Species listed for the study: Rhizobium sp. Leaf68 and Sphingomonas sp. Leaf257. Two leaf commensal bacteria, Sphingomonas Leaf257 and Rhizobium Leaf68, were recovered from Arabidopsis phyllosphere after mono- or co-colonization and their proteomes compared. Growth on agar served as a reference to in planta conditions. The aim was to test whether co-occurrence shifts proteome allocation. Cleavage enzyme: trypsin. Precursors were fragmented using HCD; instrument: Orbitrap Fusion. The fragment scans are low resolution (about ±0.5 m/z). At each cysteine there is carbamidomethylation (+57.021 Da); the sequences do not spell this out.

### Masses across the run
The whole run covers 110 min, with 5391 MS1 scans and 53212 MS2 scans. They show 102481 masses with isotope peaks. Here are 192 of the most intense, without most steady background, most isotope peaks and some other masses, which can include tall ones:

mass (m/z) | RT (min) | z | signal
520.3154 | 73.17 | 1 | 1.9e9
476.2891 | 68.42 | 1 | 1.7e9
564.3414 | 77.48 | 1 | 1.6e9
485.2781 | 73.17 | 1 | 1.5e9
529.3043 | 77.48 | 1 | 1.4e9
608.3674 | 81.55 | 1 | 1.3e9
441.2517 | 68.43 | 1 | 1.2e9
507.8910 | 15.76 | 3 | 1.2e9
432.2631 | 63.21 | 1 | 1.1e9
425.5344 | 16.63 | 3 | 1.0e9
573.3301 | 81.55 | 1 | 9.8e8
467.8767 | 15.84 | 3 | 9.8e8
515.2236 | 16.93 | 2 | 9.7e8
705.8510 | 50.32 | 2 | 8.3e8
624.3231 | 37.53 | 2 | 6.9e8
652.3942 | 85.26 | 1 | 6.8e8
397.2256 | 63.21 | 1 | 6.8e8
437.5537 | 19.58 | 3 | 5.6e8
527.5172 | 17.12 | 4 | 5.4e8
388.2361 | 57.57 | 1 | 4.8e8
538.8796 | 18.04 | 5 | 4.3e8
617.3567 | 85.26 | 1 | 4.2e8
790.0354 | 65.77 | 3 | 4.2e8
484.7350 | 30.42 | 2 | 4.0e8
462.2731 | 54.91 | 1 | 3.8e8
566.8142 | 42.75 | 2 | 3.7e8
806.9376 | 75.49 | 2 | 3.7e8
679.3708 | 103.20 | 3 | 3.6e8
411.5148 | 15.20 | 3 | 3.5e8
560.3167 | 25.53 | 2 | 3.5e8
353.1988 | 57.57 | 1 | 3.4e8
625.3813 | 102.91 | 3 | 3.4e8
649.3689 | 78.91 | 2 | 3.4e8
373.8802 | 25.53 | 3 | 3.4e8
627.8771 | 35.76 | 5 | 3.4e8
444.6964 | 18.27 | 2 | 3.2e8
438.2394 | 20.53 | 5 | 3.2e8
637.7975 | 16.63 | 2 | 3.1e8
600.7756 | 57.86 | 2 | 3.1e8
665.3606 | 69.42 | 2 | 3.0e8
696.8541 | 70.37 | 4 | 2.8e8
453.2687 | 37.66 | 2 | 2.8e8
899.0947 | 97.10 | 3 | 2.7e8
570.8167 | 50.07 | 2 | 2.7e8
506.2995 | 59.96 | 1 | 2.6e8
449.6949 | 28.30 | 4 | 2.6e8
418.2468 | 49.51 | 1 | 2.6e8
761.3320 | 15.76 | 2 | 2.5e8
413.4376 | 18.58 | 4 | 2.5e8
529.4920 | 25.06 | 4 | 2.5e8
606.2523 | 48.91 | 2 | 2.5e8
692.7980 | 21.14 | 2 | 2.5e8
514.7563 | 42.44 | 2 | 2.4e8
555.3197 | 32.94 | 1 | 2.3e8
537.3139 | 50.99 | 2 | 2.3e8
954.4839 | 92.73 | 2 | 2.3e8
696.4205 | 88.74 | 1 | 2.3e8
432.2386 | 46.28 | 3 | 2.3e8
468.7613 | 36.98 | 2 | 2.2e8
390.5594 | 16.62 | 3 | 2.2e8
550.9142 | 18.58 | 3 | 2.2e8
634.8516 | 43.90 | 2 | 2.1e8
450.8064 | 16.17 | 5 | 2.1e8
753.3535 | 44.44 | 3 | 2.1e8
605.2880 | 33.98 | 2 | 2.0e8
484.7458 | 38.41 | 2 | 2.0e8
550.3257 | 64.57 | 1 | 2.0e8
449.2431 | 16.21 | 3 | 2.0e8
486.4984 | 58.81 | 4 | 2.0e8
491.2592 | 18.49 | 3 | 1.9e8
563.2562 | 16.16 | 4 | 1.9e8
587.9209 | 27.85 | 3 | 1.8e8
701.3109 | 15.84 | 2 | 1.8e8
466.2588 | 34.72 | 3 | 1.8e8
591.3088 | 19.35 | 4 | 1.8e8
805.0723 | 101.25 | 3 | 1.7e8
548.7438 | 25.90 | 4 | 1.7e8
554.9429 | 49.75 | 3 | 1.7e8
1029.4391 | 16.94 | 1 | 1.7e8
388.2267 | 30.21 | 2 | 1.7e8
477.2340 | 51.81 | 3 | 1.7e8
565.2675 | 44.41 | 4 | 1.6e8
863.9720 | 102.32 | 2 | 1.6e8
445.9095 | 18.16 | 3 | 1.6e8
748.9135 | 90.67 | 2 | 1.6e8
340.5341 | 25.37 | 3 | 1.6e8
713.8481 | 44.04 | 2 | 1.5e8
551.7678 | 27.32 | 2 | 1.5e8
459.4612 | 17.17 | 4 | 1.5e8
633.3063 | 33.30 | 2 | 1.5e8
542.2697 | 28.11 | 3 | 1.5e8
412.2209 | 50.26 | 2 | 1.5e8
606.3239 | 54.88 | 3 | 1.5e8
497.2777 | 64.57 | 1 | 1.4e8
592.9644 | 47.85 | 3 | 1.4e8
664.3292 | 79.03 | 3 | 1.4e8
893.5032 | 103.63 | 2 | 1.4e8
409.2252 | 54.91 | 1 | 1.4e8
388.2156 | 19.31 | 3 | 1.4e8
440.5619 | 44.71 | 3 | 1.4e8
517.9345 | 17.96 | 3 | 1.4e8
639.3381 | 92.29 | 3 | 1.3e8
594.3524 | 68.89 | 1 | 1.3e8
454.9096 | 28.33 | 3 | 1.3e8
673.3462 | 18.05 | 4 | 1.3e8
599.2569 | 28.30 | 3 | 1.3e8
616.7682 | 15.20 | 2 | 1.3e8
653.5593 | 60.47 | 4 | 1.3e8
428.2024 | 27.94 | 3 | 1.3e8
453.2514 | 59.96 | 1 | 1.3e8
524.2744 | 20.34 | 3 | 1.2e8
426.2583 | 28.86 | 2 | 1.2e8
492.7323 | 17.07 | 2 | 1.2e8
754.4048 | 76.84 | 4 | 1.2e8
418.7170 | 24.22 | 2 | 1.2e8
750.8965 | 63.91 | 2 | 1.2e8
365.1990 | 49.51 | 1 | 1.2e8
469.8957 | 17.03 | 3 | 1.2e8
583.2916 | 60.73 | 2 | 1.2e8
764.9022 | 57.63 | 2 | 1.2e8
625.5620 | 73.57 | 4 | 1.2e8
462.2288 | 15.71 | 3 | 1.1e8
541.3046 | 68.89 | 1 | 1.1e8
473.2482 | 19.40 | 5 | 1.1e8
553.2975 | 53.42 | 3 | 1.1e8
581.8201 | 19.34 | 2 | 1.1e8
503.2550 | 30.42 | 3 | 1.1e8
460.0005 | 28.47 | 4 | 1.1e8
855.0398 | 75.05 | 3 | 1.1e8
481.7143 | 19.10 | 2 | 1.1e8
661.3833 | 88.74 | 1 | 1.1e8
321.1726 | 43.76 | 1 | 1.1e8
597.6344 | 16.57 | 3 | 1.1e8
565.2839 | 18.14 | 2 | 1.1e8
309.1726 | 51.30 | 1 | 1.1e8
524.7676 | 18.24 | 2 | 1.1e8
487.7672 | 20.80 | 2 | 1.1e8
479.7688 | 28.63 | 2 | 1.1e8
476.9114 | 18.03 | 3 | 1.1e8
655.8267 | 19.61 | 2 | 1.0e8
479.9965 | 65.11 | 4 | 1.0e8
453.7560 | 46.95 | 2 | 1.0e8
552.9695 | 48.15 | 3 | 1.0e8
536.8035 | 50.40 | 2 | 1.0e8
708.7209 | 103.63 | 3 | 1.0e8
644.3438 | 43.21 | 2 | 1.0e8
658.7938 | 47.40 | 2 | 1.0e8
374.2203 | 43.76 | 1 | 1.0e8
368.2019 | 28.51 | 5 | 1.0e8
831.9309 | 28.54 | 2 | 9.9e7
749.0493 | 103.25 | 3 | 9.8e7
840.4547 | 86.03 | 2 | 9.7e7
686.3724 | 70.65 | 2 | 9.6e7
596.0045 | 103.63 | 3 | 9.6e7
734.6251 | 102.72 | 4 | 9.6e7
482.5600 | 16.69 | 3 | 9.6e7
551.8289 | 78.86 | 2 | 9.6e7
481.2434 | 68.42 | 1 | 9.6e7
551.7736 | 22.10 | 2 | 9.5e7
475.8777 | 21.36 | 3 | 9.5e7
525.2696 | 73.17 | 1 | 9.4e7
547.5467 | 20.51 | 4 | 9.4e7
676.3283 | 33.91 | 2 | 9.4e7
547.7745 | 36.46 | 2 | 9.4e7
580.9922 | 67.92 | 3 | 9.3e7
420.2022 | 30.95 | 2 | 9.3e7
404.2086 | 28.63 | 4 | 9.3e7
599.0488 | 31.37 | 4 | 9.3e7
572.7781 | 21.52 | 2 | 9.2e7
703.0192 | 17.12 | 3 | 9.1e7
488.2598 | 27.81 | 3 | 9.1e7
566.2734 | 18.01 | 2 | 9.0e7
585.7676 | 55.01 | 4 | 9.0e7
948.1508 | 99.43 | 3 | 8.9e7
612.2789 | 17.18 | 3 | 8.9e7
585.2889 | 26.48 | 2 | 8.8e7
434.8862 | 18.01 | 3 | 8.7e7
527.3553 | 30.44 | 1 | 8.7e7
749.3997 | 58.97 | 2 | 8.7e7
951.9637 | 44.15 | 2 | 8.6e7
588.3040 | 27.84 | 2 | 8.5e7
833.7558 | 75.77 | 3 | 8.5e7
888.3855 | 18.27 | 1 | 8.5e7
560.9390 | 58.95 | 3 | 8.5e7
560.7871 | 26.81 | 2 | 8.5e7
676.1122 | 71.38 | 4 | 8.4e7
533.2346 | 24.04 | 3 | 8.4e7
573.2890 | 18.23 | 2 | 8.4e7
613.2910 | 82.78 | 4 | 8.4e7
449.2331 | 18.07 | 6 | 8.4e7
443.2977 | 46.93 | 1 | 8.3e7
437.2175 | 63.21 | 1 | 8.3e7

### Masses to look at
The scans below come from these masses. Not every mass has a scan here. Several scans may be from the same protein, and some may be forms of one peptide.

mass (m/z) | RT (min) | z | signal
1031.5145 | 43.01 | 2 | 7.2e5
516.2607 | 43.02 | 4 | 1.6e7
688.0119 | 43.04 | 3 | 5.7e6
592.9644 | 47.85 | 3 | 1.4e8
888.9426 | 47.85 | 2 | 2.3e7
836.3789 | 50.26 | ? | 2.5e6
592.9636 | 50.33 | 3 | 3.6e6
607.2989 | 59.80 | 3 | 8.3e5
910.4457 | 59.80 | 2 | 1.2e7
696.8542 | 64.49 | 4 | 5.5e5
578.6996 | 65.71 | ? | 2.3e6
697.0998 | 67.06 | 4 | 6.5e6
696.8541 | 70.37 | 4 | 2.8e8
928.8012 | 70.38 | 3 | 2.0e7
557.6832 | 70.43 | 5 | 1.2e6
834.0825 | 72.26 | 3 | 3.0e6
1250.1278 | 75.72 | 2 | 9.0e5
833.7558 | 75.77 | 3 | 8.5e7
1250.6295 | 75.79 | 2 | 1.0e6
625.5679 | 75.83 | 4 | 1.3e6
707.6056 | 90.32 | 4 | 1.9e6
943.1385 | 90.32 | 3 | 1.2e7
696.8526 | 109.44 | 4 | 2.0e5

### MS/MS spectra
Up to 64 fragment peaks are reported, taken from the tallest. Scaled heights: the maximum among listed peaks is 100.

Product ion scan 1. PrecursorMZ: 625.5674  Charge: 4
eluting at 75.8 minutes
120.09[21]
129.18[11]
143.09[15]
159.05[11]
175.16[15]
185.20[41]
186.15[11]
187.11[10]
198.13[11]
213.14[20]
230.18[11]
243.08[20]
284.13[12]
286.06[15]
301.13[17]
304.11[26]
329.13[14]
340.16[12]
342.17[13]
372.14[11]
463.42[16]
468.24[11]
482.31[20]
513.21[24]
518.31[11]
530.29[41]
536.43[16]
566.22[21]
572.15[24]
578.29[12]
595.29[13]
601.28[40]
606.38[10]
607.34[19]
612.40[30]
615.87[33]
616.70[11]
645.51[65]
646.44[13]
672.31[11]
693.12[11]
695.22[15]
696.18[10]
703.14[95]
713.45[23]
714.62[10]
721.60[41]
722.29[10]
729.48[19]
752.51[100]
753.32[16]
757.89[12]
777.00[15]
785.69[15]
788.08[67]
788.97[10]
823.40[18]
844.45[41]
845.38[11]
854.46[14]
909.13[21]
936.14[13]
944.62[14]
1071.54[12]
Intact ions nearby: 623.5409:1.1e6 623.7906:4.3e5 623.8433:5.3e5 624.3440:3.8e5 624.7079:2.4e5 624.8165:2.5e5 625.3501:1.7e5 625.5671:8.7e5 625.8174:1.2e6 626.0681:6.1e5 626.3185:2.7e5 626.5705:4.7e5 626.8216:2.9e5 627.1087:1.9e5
Peptide: VLADNVAGNAAVDFANIDKAPEER 99%
Fragment matches:
120.09,F immonium
175.16,y1
185.20,a2
213.14,b2
284.13,b3
301.13,y5²⁺
304.11,y2
513.21,b5 or y4-NH3
530.29,y4
536.43,y9²⁺
595.29,b6-NH3
601.28,y5
612.40,b6
645.51,y11²⁺
703.14,y12²⁺
729.48,y6
752.51,y13²⁺
788.08,y14²⁺
823.40,y15²⁺
844.45,y7
845.38,y7 isotope
854.46,b9
909.13,y17²⁺
944.62,y18²⁺
1071.54,y9

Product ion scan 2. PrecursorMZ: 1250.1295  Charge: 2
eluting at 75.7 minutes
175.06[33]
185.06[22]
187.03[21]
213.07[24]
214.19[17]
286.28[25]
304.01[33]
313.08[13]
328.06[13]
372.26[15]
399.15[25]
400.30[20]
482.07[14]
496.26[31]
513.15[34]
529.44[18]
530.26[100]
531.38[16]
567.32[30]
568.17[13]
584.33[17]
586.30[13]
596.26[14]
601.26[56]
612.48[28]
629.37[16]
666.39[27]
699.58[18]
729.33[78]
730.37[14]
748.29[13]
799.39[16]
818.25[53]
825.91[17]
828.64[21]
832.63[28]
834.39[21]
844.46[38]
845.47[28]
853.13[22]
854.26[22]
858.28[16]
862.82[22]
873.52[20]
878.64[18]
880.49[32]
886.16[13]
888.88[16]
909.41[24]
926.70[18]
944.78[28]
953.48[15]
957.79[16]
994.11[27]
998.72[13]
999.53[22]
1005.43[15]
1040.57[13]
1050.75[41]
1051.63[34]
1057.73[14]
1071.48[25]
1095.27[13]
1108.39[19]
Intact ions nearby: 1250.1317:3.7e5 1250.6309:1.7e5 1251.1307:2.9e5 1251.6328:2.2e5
Same neutral mass as scan 1, at another charge and at about the same time. Recurring here: that scan's b9, y1, y2, y4, y5, y6, y7 and y9.
Peptide: VLADNVAGNAAVDFANIDKAPEER 99%
Fragment matches:
175.06,y1
185.06,a2
213.07,b2
304.01,y2
399.15,b4
496.26,b5-NH3
513.15,b5
530.26,y4
531.38,y4 isotope
584.33,a6
601.26,y5
666.39,b7-NH3
729.33,y6
730.37,y6 isotope
844.46,y7
854.26,b9
880.49,y16²⁺
994.11,y19²⁺
1071.48,y9

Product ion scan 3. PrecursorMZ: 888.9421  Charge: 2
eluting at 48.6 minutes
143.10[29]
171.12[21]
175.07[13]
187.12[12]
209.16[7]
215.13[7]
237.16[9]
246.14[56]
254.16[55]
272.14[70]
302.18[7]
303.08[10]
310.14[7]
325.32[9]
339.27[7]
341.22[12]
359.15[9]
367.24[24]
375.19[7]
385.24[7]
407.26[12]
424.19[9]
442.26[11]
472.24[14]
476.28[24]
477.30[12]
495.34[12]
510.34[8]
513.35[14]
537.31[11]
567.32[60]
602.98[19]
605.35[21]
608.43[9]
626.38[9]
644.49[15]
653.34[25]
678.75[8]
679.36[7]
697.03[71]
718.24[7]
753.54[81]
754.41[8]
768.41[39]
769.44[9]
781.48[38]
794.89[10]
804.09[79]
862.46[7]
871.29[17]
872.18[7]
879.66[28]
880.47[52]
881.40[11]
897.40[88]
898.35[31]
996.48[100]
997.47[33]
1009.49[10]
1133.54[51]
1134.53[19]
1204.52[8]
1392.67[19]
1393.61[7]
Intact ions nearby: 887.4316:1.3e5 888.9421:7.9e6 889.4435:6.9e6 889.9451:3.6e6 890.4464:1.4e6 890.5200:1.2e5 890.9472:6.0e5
Peptide: GITISTAHVEYETEAR 99%
Fragment matches:
143.10,a2
171.12,b2
175.07,y1
246.14,y2
254.16,b3-H2O
272.14,b3
367.24,b4-H2O
375.19,y3
385.24,b4
472.24,b5
476.28,y4
567.32,y9²⁺
602.98,y10²⁺
605.35,y5
626.38,b7-H2O
644.49,b7 or y11-H2O²⁺
653.34,y11²⁺
697.03,y12²⁺
753.54,y13²⁺
768.41,y6
769.44,y6 isotope
781.48,b8
794.89,y14-H2O²⁺
804.09,y14²⁺
862.46,b9-H2O
897.40,y7
898.35,y7 isotope
996.48,y8
997.47,y8 isotope
1009.49,b10
1133.54,y9
1134.53,y9 isotope
1204.52,y10
1392.67,y12
1393.61,y12 isotope

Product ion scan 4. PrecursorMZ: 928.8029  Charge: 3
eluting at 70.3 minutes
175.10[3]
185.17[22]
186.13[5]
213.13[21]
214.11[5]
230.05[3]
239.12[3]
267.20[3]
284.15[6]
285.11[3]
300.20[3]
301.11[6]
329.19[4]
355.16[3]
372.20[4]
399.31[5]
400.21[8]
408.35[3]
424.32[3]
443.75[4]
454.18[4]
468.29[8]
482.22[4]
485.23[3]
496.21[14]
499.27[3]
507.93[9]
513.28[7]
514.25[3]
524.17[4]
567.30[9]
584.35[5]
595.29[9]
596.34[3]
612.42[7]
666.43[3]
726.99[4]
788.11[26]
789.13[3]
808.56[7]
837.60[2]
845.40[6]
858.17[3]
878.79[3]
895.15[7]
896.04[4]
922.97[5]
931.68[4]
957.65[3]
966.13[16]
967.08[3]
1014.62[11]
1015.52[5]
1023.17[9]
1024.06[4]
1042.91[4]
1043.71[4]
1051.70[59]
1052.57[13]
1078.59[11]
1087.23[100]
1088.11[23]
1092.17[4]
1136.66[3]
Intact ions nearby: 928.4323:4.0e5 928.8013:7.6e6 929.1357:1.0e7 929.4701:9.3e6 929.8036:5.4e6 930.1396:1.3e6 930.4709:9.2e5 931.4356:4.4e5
Against scan 2, this peptide measures about 285.14 Da heavier. The peaks in common include scan 2's b2, b4, b5 and y1. Moved by the same mass, divided by the ion's charge: that scan's y6 to 1014.62 (y8 here), y16²⁺ to 1023.17 (y18²⁺ here), y19²⁺ to 1136.66 (y21²⁺ here).
Peptide: VLADNVAGNAAVDFANIDKAPEERER 99%
Fragment matches:
175.10,y1
185.17,a2
213.13,b2
284.15,b3
399.31,b4
496.21,b5-NH3
507.93,y8²⁺
513.28,b5
514.25,b5 isotope
595.29,b6-NH3
596.34,b6-NH3 isotope
612.42,b6
666.43,b7-NH3
788.11,y13²⁺
845.40,y14²⁺
895.15,y15²⁺
966.13,y17²⁺
1014.62,y8
1015.52,y8 isotope
1023.17,y18²⁺
1051.70,y19²⁺
1078.59,b12-NH3 or y20-NH3²⁺
1087.23,y20²⁺
1136.66,y21²⁺

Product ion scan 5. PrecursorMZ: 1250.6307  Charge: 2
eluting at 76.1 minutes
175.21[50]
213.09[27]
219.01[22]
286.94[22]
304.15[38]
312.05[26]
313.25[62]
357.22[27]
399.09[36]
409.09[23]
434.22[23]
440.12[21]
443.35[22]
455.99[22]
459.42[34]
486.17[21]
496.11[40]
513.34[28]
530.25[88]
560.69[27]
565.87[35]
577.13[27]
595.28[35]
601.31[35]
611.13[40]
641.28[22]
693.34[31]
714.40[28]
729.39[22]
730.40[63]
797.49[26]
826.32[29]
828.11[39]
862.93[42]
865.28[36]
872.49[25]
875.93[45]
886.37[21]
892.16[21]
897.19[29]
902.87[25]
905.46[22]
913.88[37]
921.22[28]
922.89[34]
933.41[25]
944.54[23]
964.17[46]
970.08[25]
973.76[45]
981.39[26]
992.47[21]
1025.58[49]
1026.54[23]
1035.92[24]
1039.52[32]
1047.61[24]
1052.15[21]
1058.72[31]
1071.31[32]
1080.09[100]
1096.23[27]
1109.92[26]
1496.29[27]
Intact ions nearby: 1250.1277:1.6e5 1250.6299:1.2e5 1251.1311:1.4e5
Peptide: VLADNVAGNAAVDFANIDKAPEER isolated at M+1 90%
Fragment matches:
175.21,y1
213.09,b2
304.15,y2
399.09,b4
513.34,b5
530.25,y4
595.28,b6-NH3
601.31,y5
729.39,y6
826.32,y7-H2O or a9
944.54,y18²⁺
1071.31,y9

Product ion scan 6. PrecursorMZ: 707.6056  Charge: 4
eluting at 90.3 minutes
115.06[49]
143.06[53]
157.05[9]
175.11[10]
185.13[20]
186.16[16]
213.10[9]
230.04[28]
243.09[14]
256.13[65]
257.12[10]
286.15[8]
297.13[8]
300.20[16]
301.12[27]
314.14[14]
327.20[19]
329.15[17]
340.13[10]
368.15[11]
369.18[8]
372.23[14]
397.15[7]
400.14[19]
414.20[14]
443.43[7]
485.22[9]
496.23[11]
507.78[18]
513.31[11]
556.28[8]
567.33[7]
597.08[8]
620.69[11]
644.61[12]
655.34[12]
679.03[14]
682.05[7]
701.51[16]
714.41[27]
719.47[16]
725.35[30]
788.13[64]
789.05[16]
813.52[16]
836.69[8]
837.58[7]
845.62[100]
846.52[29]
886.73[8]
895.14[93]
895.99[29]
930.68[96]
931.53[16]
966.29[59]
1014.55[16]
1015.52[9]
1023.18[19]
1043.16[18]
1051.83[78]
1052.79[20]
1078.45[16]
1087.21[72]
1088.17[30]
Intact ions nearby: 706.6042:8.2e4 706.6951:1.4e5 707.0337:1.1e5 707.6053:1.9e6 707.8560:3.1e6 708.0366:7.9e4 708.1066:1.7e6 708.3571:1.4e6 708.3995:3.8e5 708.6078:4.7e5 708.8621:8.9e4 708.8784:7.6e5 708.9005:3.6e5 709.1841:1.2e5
Compared with scan 4, this peptide measures about 43.01 Da heavier. Recurring here: that scan's y8²⁺, y13²⁺, y14²⁺, y15²⁺, y17²⁺, y18²⁺, y19²⁺ and y20²⁺. Shifted by that mass: that scan's b2 to 256.13, b3 to 327.20, b5 to 556.28, b6 to 655.34.
Peptide: [Carbamyl]-VLADNVAGNAAVDFANIDKAPEERER 80%
Fragment matches:
115.06,a1
143.06,b1
157.05,y1-H2O
175.11,y1
256.13,b2
286.15,y2-H2O
327.20,b3
414.20,a4
507.78,y8²⁺
556.28,b5
597.08,y15³⁺
644.61,y17³⁺
655.34,b6
679.03,y11²⁺
714.41,y12²⁺
725.35,y20³⁺
788.13,y13²⁺
845.62,y14²⁺
895.14,y15²⁺
930.68,y16²⁺
966.29,y17²⁺
1014.55,y8
1015.52,y8 isotope
1023.18,y18²⁺
1051.83,y19²⁺
1087.21,y20²⁺

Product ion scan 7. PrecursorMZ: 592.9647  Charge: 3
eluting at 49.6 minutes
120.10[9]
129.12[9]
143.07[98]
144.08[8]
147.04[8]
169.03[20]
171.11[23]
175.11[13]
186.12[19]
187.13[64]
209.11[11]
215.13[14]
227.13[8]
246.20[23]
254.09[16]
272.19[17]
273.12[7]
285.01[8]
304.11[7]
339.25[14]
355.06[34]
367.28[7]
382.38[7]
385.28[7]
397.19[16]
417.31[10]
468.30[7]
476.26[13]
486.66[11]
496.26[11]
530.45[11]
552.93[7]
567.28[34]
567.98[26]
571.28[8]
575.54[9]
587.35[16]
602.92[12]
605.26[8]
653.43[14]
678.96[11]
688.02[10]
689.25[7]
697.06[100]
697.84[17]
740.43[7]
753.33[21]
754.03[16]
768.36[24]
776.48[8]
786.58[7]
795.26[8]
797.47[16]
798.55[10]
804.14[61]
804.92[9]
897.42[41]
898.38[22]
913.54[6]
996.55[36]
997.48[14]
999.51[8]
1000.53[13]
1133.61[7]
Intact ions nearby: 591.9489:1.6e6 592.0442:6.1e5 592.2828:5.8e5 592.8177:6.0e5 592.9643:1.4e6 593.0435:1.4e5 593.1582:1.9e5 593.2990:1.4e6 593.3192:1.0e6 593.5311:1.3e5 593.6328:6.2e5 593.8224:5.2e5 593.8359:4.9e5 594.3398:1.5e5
The same neutral mass as scan 3, in a different charge state. Shared peaks include that scan's y8, y9, y9²⁺, y10²⁺, y11²⁺, y12²⁺, y13²⁺ and y14²⁺.
Peptide: GITISTAHVEYETEAR 99%
Fragment matches:
143.07,a2
171.11,b2
175.11,y1
246.20,y2
254.09,b3-H2O
272.19,b3
367.28,b4-H2O
382.38,b8-H2O²⁺
385.28,b4
476.26,y4
496.26,b10-H2O²⁺
567.28,y9²⁺
602.92,y10²⁺
605.26,y5
653.43,y11²⁺
688.02,y12-H2O²⁺
697.06,y12²⁺
753.33,y13²⁺
768.36,y6
804.14,y14²⁺
897.42,y7
898.38,y7 isotope
996.55,y8
997.48,y8 isotope
1133.61,y9

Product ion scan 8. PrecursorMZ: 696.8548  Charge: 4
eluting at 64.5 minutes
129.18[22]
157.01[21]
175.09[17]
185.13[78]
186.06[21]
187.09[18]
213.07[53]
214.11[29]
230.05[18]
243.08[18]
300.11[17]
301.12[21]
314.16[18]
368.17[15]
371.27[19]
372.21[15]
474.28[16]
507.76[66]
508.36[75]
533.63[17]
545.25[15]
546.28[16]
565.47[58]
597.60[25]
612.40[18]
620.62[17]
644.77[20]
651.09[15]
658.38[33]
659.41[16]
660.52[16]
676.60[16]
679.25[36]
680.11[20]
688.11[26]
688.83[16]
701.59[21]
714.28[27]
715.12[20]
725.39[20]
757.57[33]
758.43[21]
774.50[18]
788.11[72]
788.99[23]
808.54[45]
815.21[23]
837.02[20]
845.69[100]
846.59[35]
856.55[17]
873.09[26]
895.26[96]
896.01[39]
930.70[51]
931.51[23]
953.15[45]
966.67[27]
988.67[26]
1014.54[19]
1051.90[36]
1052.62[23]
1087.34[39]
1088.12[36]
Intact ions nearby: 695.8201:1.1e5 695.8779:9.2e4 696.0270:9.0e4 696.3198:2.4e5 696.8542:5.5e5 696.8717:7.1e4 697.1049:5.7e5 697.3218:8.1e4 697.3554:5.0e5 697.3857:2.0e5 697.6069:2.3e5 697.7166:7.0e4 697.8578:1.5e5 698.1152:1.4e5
Same neutral mass as scan 4, at another charge, but 6 min earlier. Recurring here: scan 4's y1, y8, y8²⁺, y13²⁺, y14²⁺, y15²⁺, y19²⁺ and y20²⁺.
Peptide: VLADNVAGNAAVDFANIDKAPEERER 99%
Fragment matches:
157.01,y1-H2O
175.09,y1
185.13,a2
213.07,b2
507.76,y8²⁺
565.47,y9²⁺
612.40,b6
679.25,b14²⁺
701.59,y19³⁺
788.11,y13²⁺
815.21,y6
845.69,y14²⁺
895.26,y15²⁺
930.70,y16²⁺
1014.54,y8
1051.90,y19²⁺
1087.34,y20²⁺

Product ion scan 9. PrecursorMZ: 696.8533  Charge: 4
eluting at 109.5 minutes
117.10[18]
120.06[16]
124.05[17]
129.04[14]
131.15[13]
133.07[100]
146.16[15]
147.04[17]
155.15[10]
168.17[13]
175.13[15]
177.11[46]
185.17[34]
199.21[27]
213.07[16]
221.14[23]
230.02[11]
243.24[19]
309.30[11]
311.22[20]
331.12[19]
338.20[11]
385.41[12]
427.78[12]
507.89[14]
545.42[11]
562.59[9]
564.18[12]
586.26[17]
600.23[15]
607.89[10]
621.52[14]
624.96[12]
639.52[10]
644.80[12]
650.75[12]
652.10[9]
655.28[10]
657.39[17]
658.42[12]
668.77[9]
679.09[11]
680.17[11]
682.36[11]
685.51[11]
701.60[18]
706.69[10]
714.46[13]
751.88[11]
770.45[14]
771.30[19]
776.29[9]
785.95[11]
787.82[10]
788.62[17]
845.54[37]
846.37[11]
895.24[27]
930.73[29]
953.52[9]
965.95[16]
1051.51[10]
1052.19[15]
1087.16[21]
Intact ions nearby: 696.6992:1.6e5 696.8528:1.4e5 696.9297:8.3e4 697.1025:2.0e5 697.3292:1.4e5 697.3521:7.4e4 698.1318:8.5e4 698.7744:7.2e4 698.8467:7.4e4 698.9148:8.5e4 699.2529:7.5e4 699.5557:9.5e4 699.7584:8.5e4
The same neutral mass as scan 4, at another charge, but 39 min later. The peaks in common include scan 4's y1, y8²⁺, y13²⁺, y14²⁺, y15²⁺, y17²⁺, y19²⁺ and y20²⁺.
Peptide: VLADNVAGNAAVDFANIDKAPEERER 99%
Fragment matches:
120.06,F immonium
175.13,y1
185.17,a2
213.07,b2
507.89,y8²⁺
564.18,y14³⁺
679.09,y11²⁺ or b14²⁺
787.82,y13²⁺
845.54,y14²⁺
895.24,y15²⁺
930.73,y16²⁺
965.95,y17²⁺
1051.51,y19²⁺
1087.16,y20²⁺

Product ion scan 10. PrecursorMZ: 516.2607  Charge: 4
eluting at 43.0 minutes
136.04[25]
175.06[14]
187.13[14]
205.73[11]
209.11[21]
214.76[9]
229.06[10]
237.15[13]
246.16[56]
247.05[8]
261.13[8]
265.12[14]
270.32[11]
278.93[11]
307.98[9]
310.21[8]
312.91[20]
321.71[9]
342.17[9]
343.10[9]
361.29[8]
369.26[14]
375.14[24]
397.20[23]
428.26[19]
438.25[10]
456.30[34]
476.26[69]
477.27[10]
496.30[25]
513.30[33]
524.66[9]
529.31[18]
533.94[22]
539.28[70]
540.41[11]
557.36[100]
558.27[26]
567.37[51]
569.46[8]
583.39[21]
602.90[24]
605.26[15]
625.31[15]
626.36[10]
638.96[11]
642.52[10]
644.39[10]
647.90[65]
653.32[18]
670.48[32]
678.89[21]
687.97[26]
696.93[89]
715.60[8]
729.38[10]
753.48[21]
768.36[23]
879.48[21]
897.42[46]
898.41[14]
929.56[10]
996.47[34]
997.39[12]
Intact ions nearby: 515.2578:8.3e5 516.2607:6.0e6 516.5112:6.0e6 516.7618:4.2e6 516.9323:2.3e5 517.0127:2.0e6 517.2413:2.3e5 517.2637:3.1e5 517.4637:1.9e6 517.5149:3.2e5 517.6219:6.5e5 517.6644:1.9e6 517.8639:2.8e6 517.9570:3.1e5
Compared with scan 7, the neutral mass is about 285.14 Da heavier. The peaks in common include that scan's y5, y6, y7, y8, y9²⁺, y10²⁺, y12²⁺ and y13²⁺. Moved by the same mass: scan 7's b2 to 456.30 (b4 here), b3 to 557.36 (b5 here), b4 to 670.48 (b6 here).
Peptide: ERGITISTAHVEYETEAR 99%
Fragment matches:
136.04,Y immonium
175.06,y1
246.16,y2
343.10,b3
375.14,y3
428.26,a4
438.25,b4-H2O
456.30,b4
476.26,y4
477.27,y4 isotope
529.31,a5
533.94,b10²⁺
539.28,b5-H2O
540.41,b5-H2O isotope
557.36,b5
558.27,b5 isotope
567.37,y9²⁺
583.39,b11²⁺
602.90,y10²⁺
605.26,y5
647.90,b12²⁺
653.32,y11²⁺ or b6-NH3
670.48,b6
696.93,y12²⁺
729.38,b13²⁺
753.48,y13²⁺
768.36,y6
897.42,y7
898.41,y7 isotope
929.56,b9
996.47,y8
997.39,y8 isotope

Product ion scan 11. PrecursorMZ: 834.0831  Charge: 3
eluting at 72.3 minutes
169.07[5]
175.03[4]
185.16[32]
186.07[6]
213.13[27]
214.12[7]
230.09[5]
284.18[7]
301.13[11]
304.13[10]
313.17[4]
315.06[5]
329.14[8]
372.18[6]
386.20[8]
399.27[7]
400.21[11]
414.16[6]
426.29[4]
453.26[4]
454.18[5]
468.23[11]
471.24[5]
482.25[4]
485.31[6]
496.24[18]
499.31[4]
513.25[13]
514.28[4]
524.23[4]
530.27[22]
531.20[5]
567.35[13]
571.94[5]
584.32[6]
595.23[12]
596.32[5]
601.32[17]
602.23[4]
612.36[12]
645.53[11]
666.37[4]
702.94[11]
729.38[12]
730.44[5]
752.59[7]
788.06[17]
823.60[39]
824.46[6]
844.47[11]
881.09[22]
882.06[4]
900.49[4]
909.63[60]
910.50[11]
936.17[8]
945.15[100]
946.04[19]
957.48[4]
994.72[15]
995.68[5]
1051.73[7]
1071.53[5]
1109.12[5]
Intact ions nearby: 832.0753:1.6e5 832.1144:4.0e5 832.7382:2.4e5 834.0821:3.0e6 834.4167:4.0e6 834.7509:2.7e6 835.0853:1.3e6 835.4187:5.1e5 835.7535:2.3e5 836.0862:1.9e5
Relative to scan 2, this peptide measures about 0.98 Da heavier. Recurring here: that scan's b5, y1, y2, y4, y5, y6, y7 and y9.
Peptide: VLADNVAGN[Deamidated]AAVDFANIDKAPEER 95%
Fragment matches:
175.03,y1
185.16,a2
213.13,b2
284.18,b3
301.13,y5²⁺
304.13,y2
399.27,b4
485.31,a5
496.24,b5-NH3
513.25,b5
514.28,b5 isotope
530.27,y4
531.20,y4 isotope
571.94,y10²⁺
595.23,b6-NH3
596.32,b6-NH3 isotope
601.32,y5
602.23,y5 isotope
612.36,b6
645.53,y11²⁺
666.37,b7-NH3
702.94,y12²⁺
729.38,y6
730.44,y6 isotope
752.59,y13²⁺
788.06,y14²⁺
823.60,y15²⁺
844.47,y7
881.09,y16²⁺
909.63,y17²⁺
936.17,y18-H2O²⁺
945.15,y18²⁺
957.48,y8
994.72,y19²⁺
1051.73,y20²⁺
1071.53,y9
1109.12,y21²⁺

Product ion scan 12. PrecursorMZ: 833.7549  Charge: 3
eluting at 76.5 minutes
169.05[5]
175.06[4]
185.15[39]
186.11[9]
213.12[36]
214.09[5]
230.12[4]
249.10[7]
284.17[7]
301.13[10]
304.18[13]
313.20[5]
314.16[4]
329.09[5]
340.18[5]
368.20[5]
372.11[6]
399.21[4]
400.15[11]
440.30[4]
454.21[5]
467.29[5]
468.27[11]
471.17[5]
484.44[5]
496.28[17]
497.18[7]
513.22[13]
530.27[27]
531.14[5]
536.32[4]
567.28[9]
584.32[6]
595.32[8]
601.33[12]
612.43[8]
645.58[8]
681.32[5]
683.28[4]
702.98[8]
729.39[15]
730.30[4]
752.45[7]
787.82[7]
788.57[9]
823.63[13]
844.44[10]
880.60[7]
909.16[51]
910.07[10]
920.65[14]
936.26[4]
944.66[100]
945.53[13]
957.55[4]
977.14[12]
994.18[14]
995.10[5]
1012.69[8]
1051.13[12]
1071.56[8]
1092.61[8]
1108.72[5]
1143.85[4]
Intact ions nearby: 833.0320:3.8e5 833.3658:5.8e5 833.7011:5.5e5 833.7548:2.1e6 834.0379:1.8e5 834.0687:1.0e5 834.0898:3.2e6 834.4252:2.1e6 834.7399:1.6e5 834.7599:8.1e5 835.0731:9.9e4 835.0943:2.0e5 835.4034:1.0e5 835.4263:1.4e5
Same neutral mass as scan 2, in a different charge state. Shared peaks include scan 2's y2, y4, y5, y6, y7, y9, y16²⁺ and y19²⁺.
Peptide: VLADNVAGNAAVDFANIDKAPEER 99%
Fragment matches:
175.06,y1
185.15,a2
213.12,b2
284.17,b3
301.13,y5²⁺
304.18,y2
399.21,b4
496.28,b5-NH3
497.18,b5-NH3 isotope
513.22,b5 or y4-NH3
530.27,y4
531.14,y4 isotope
536.32,y9²⁺
595.32,b6-NH3
601.33,y5
612.43,b6
645.58,y11²⁺
683.28,b7
702.98,y12²⁺
729.39,y6
730.30,y6 isotope
752.45,y13²⁺
787.82,y14²⁺
823.63,y15²⁺
844.44,y7
880.60,y16²⁺
909.16,y17²⁺
944.66,y18²⁺
957.55,y8
994.18,y19²⁺
1051.13,y20²⁺
1071.56,y9
1108.72,y21²⁺

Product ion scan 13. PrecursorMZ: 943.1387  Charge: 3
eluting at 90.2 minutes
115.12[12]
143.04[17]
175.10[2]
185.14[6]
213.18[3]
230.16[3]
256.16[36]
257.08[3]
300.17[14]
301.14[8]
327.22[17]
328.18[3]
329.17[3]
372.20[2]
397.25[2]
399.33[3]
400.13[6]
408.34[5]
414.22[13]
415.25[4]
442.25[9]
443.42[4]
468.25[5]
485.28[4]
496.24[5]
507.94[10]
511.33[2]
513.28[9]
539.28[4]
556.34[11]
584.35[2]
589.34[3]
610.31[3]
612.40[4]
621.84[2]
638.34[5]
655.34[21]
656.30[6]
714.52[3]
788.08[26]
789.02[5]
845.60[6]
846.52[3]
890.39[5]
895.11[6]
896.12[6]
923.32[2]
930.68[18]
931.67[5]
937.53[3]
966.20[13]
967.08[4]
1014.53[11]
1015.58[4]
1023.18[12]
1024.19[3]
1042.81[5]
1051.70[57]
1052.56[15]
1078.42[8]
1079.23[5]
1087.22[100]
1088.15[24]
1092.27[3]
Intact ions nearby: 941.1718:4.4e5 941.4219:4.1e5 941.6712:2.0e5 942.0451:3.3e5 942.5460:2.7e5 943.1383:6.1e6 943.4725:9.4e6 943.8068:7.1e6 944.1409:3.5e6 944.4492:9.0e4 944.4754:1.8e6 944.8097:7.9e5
Compared with scan 8, the neutral mass is about 43.00 Da heavier. The peaks in common include that scan's y8, y8²⁺, y13²⁺, y14²⁺, y15²⁺, y16²⁺, y19²⁺ and y20²⁺. Shifted by that mass: that scan's b2 to 256.16, b6 to 655.34.
Peptide: [Carbamyl]-VLADNVAGNAAVDFANIDKAPEERER 85%
Fragment matches:
115.12,a1
143.04,b1
175.10,y1
256.16,b2
327.22,b3
408.34,y6²⁺
414.22,a4
442.25,b4
507.94,y8²⁺
539.28,b5-NH3
556.34,b5
589.34,y4
621.84,y10²⁺
638.34,b6-NH3
655.34,b6
656.30,b6 isotope
788.08,y13²⁺
845.60,y14²⁺
895.11,y15²⁺
930.68,y16²⁺
966.20,y17²⁺
1014.53,y8
1015.58,y8 isotope
1023.18,y18²⁺
1051.70,y19²⁺
1087.22,y20²⁺

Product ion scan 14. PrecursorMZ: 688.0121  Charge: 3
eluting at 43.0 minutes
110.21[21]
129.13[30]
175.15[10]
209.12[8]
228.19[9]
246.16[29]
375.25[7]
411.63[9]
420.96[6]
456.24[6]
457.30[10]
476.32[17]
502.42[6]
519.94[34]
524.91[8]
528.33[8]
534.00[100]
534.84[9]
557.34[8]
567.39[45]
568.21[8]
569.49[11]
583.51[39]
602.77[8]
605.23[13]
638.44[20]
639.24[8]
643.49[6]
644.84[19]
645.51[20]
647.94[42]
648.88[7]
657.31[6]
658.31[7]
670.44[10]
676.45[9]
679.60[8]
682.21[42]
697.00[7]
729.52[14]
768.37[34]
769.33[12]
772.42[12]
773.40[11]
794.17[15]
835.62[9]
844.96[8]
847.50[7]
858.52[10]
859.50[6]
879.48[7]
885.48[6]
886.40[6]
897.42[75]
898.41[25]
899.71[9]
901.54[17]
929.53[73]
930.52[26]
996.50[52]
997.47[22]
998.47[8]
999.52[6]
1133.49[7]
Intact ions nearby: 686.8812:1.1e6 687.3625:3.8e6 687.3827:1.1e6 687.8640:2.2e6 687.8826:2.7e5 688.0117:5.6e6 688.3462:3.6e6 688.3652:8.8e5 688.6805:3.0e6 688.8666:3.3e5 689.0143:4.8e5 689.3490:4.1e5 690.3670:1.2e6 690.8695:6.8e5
The same neutral mass as scan 10, at another charge and at about the same time. Recurring here: scan 10's y4, y5, y6, y7, y8, y9²⁺, y10²⁺ and y12²⁺.
Peptide: ERGITISTAHVEYETEAR 99%
Fragment matches:
110.21,H immonium
175.15,y1
228.19,y2-H2O
246.16,y2
375.25,y3
456.24,b4
476.32,y4
524.91,b10-H2O²⁺
534.00,b10²⁺
557.34,b5
567.39,y9²⁺
583.51,b11²⁺
602.77,y10²⁺
605.23,y5
647.94,b12²⁺
670.44,b6
682.21,precursor-H2O³⁺
697.00,y12²⁺
729.52,b13²⁺
768.37,y6
769.33,y6 isotope
794.17,b14²⁺
835.62,b15-H2O²⁺
858.52,b8
859.50,b8 isotope
879.48,y7-H2O
897.42,y7
898.41,y7 isotope
929.53,b9
930.52,b9 isotope
996.50,y8
997.47,y8 isotope
1133.49,y9

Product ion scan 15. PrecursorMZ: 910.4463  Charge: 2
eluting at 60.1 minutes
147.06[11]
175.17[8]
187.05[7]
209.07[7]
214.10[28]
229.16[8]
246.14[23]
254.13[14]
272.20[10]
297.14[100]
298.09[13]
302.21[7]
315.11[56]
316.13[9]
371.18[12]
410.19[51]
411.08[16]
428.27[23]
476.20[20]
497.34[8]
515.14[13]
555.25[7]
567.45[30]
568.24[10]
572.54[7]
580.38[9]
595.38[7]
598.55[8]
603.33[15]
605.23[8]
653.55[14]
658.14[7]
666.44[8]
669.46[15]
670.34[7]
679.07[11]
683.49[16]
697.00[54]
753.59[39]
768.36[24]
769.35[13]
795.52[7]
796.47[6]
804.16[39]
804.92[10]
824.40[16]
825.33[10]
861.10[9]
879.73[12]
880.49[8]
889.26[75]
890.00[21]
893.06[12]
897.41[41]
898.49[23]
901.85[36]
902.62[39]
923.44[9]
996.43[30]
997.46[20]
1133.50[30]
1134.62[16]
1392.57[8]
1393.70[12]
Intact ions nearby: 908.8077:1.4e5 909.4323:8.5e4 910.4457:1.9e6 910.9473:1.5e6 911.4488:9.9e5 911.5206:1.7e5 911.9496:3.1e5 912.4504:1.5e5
Compared with scan 7, the neutral mass is about 43.01 Da heavier. The peaks in common include scan 7's y7, y8, y9, y9²⁺, y11²⁺, y12²⁺, y13²⁺ and y14²⁺. Shifted by that mass: that scan's b2 to 214.10, b3 to 315.11, b4 to 428.27.
Peptide: [Carbamyl]-GITISTAHVEYETEAR 85%
Fragment matches:
175.17,y1
214.10,b2
229.16,y2-NH3
246.14,y2
297.14,b3-H2O
315.11,b3
410.19,b4-H2O
411.08,b4-H2O isotope
428.27,b4
476.20,y4
497.34,b5-H2O
515.14,b5
567.45,y9²⁺
605.23,y5
653.55,y11²⁺
669.46,b7-H2O
697.00,y12²⁺
753.59,y13²⁺
768.36,y6
769.35,y6 isotope
804.16,y14²⁺
824.40,b8
825.33,b8 isotope
897.41,y7
898.49,y7 isotope
901.85,precursor-H2O²⁺
923.44,b9
996.43,y8
997.46,y8 isotope
1133.50,y9
1134.62,y9 isotope
1392.57,y12

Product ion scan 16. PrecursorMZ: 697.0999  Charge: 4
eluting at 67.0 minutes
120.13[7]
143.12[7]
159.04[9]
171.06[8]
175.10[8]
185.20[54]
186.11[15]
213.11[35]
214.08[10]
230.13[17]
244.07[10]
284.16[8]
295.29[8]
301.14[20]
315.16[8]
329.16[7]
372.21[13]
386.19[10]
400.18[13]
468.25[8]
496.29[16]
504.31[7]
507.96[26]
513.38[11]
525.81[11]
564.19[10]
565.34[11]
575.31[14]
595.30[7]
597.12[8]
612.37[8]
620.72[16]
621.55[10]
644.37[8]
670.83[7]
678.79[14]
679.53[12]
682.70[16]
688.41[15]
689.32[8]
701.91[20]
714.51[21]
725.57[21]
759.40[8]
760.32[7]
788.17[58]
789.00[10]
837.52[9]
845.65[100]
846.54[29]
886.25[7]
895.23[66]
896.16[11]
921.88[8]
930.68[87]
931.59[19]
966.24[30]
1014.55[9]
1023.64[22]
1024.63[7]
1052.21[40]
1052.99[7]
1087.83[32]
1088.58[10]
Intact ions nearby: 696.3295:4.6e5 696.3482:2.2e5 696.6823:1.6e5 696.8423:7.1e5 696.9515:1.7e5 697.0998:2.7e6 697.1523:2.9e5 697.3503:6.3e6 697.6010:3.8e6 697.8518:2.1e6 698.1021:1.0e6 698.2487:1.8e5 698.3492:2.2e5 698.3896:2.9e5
Against scan 8, this peptide measures about 0.98 Da heavier. The peaks in common include that scan's y9²⁺, y13²⁺, y14²⁺, y15²⁺, y16²⁺, y19²⁺, y19³⁺ and y20²⁺.
Peptide: VLADNVAGN[Deamidated]AAVDFANIDKAPEERER 65%; VLADNVAGNAAVDFAN[Deamidated]IDKAPEERER 25%
Fragment matches for the first candidate:
120.13,F immonium
175.10,y1
185.20,a2
213.11,b2
284.16,b3
295.29,y4²⁺
496.29,b5-NH3
507.96,y8²⁺
513.38,b5
525.81,y13³⁺
564.19,y14³⁺
565.34,y9²⁺
595.30,b6-NH3
612.37,b6
670.83,b14-H2O²⁺
701.91,y19³⁺
714.51,y12²⁺
725.57,y20³⁺
788.17,y13²⁺
845.65,y14²⁺
895.23,y15²⁺
930.68,y16²⁺
966.24,y17²⁺
1014.55,y8
1023.64,y18²⁺
1052.21,y19²⁺
1087.83,y20²⁺

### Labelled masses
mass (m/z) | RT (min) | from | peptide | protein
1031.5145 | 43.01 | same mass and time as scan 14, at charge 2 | ERGITISTAHVEYETEAR | tuf
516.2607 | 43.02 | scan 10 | ERGITISTAHVEYETEAR | tuf
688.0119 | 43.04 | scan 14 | ERGITISTAHVEYETEAR | tuf
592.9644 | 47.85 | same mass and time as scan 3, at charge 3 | GITISTAHVEYETEAR | tuf
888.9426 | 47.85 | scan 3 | GITISTAHVEYETEAR | tuf
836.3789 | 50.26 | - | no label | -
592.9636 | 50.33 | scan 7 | GITISTAHVEYETEAR | tuf
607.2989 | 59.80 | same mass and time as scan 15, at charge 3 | [Carbamyl]-GITISTAHVEYETEAR | tuf
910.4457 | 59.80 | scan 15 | [Carbamyl]-GITISTAHVEYETEAR | tuf
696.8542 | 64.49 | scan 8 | VLADNVAGNAAVDFANIDKAPEERER | tuf
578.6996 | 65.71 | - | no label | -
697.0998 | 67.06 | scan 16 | VLADNVAGN[Deamidated]AAVDFANIDKAPEERER (site uncertain) | tuf
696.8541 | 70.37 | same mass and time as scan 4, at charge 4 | VLADNVAGNAAVDFANIDKAPEERER | tuf
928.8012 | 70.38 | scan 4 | VLADNVAGNAAVDFANIDKAPEERER | tuf
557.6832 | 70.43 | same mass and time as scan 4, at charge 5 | VLADNVAGNAAVDFANIDKAPEERER | tuf
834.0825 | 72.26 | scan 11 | VLADNVAGN[Deamidated]AAVDFANIDKAPEER | tuf
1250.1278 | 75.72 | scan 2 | VLADNVAGNAAVDFANIDKAPEER | tuf
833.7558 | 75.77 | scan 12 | VLADNVAGNAAVDFANIDKAPEER | tuf
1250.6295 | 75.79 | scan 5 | VLADNVAGNAAVDFANIDKAPEER isolated at M+1 | tuf
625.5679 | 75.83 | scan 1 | VLADNVAGNAAVDFANIDKAPEER | tuf
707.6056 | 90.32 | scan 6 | [Carbamyl]-VLADNVAGNAAVDFANIDKAPEERER (uncertain) | tuf, if the peptide is right
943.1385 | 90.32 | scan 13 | [Carbamyl]-VLADNVAGNAAVDFANIDKAPEERER | tuf
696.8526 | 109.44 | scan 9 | VLADNVAGNAAVDFANIDKAPEERER | tuf

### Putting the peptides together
- Scans 1, 2, 3, 4, 5, 7, 8, 9, 10, 11, 12, 13, 14, 15 and 16: 4 peptides of Elongation factor Tu (tuf, A0A147J9N6, Sphingomonas sanguinis). These scans cover residues 35-76 of its 397 residues. Scan 6 may belong here too.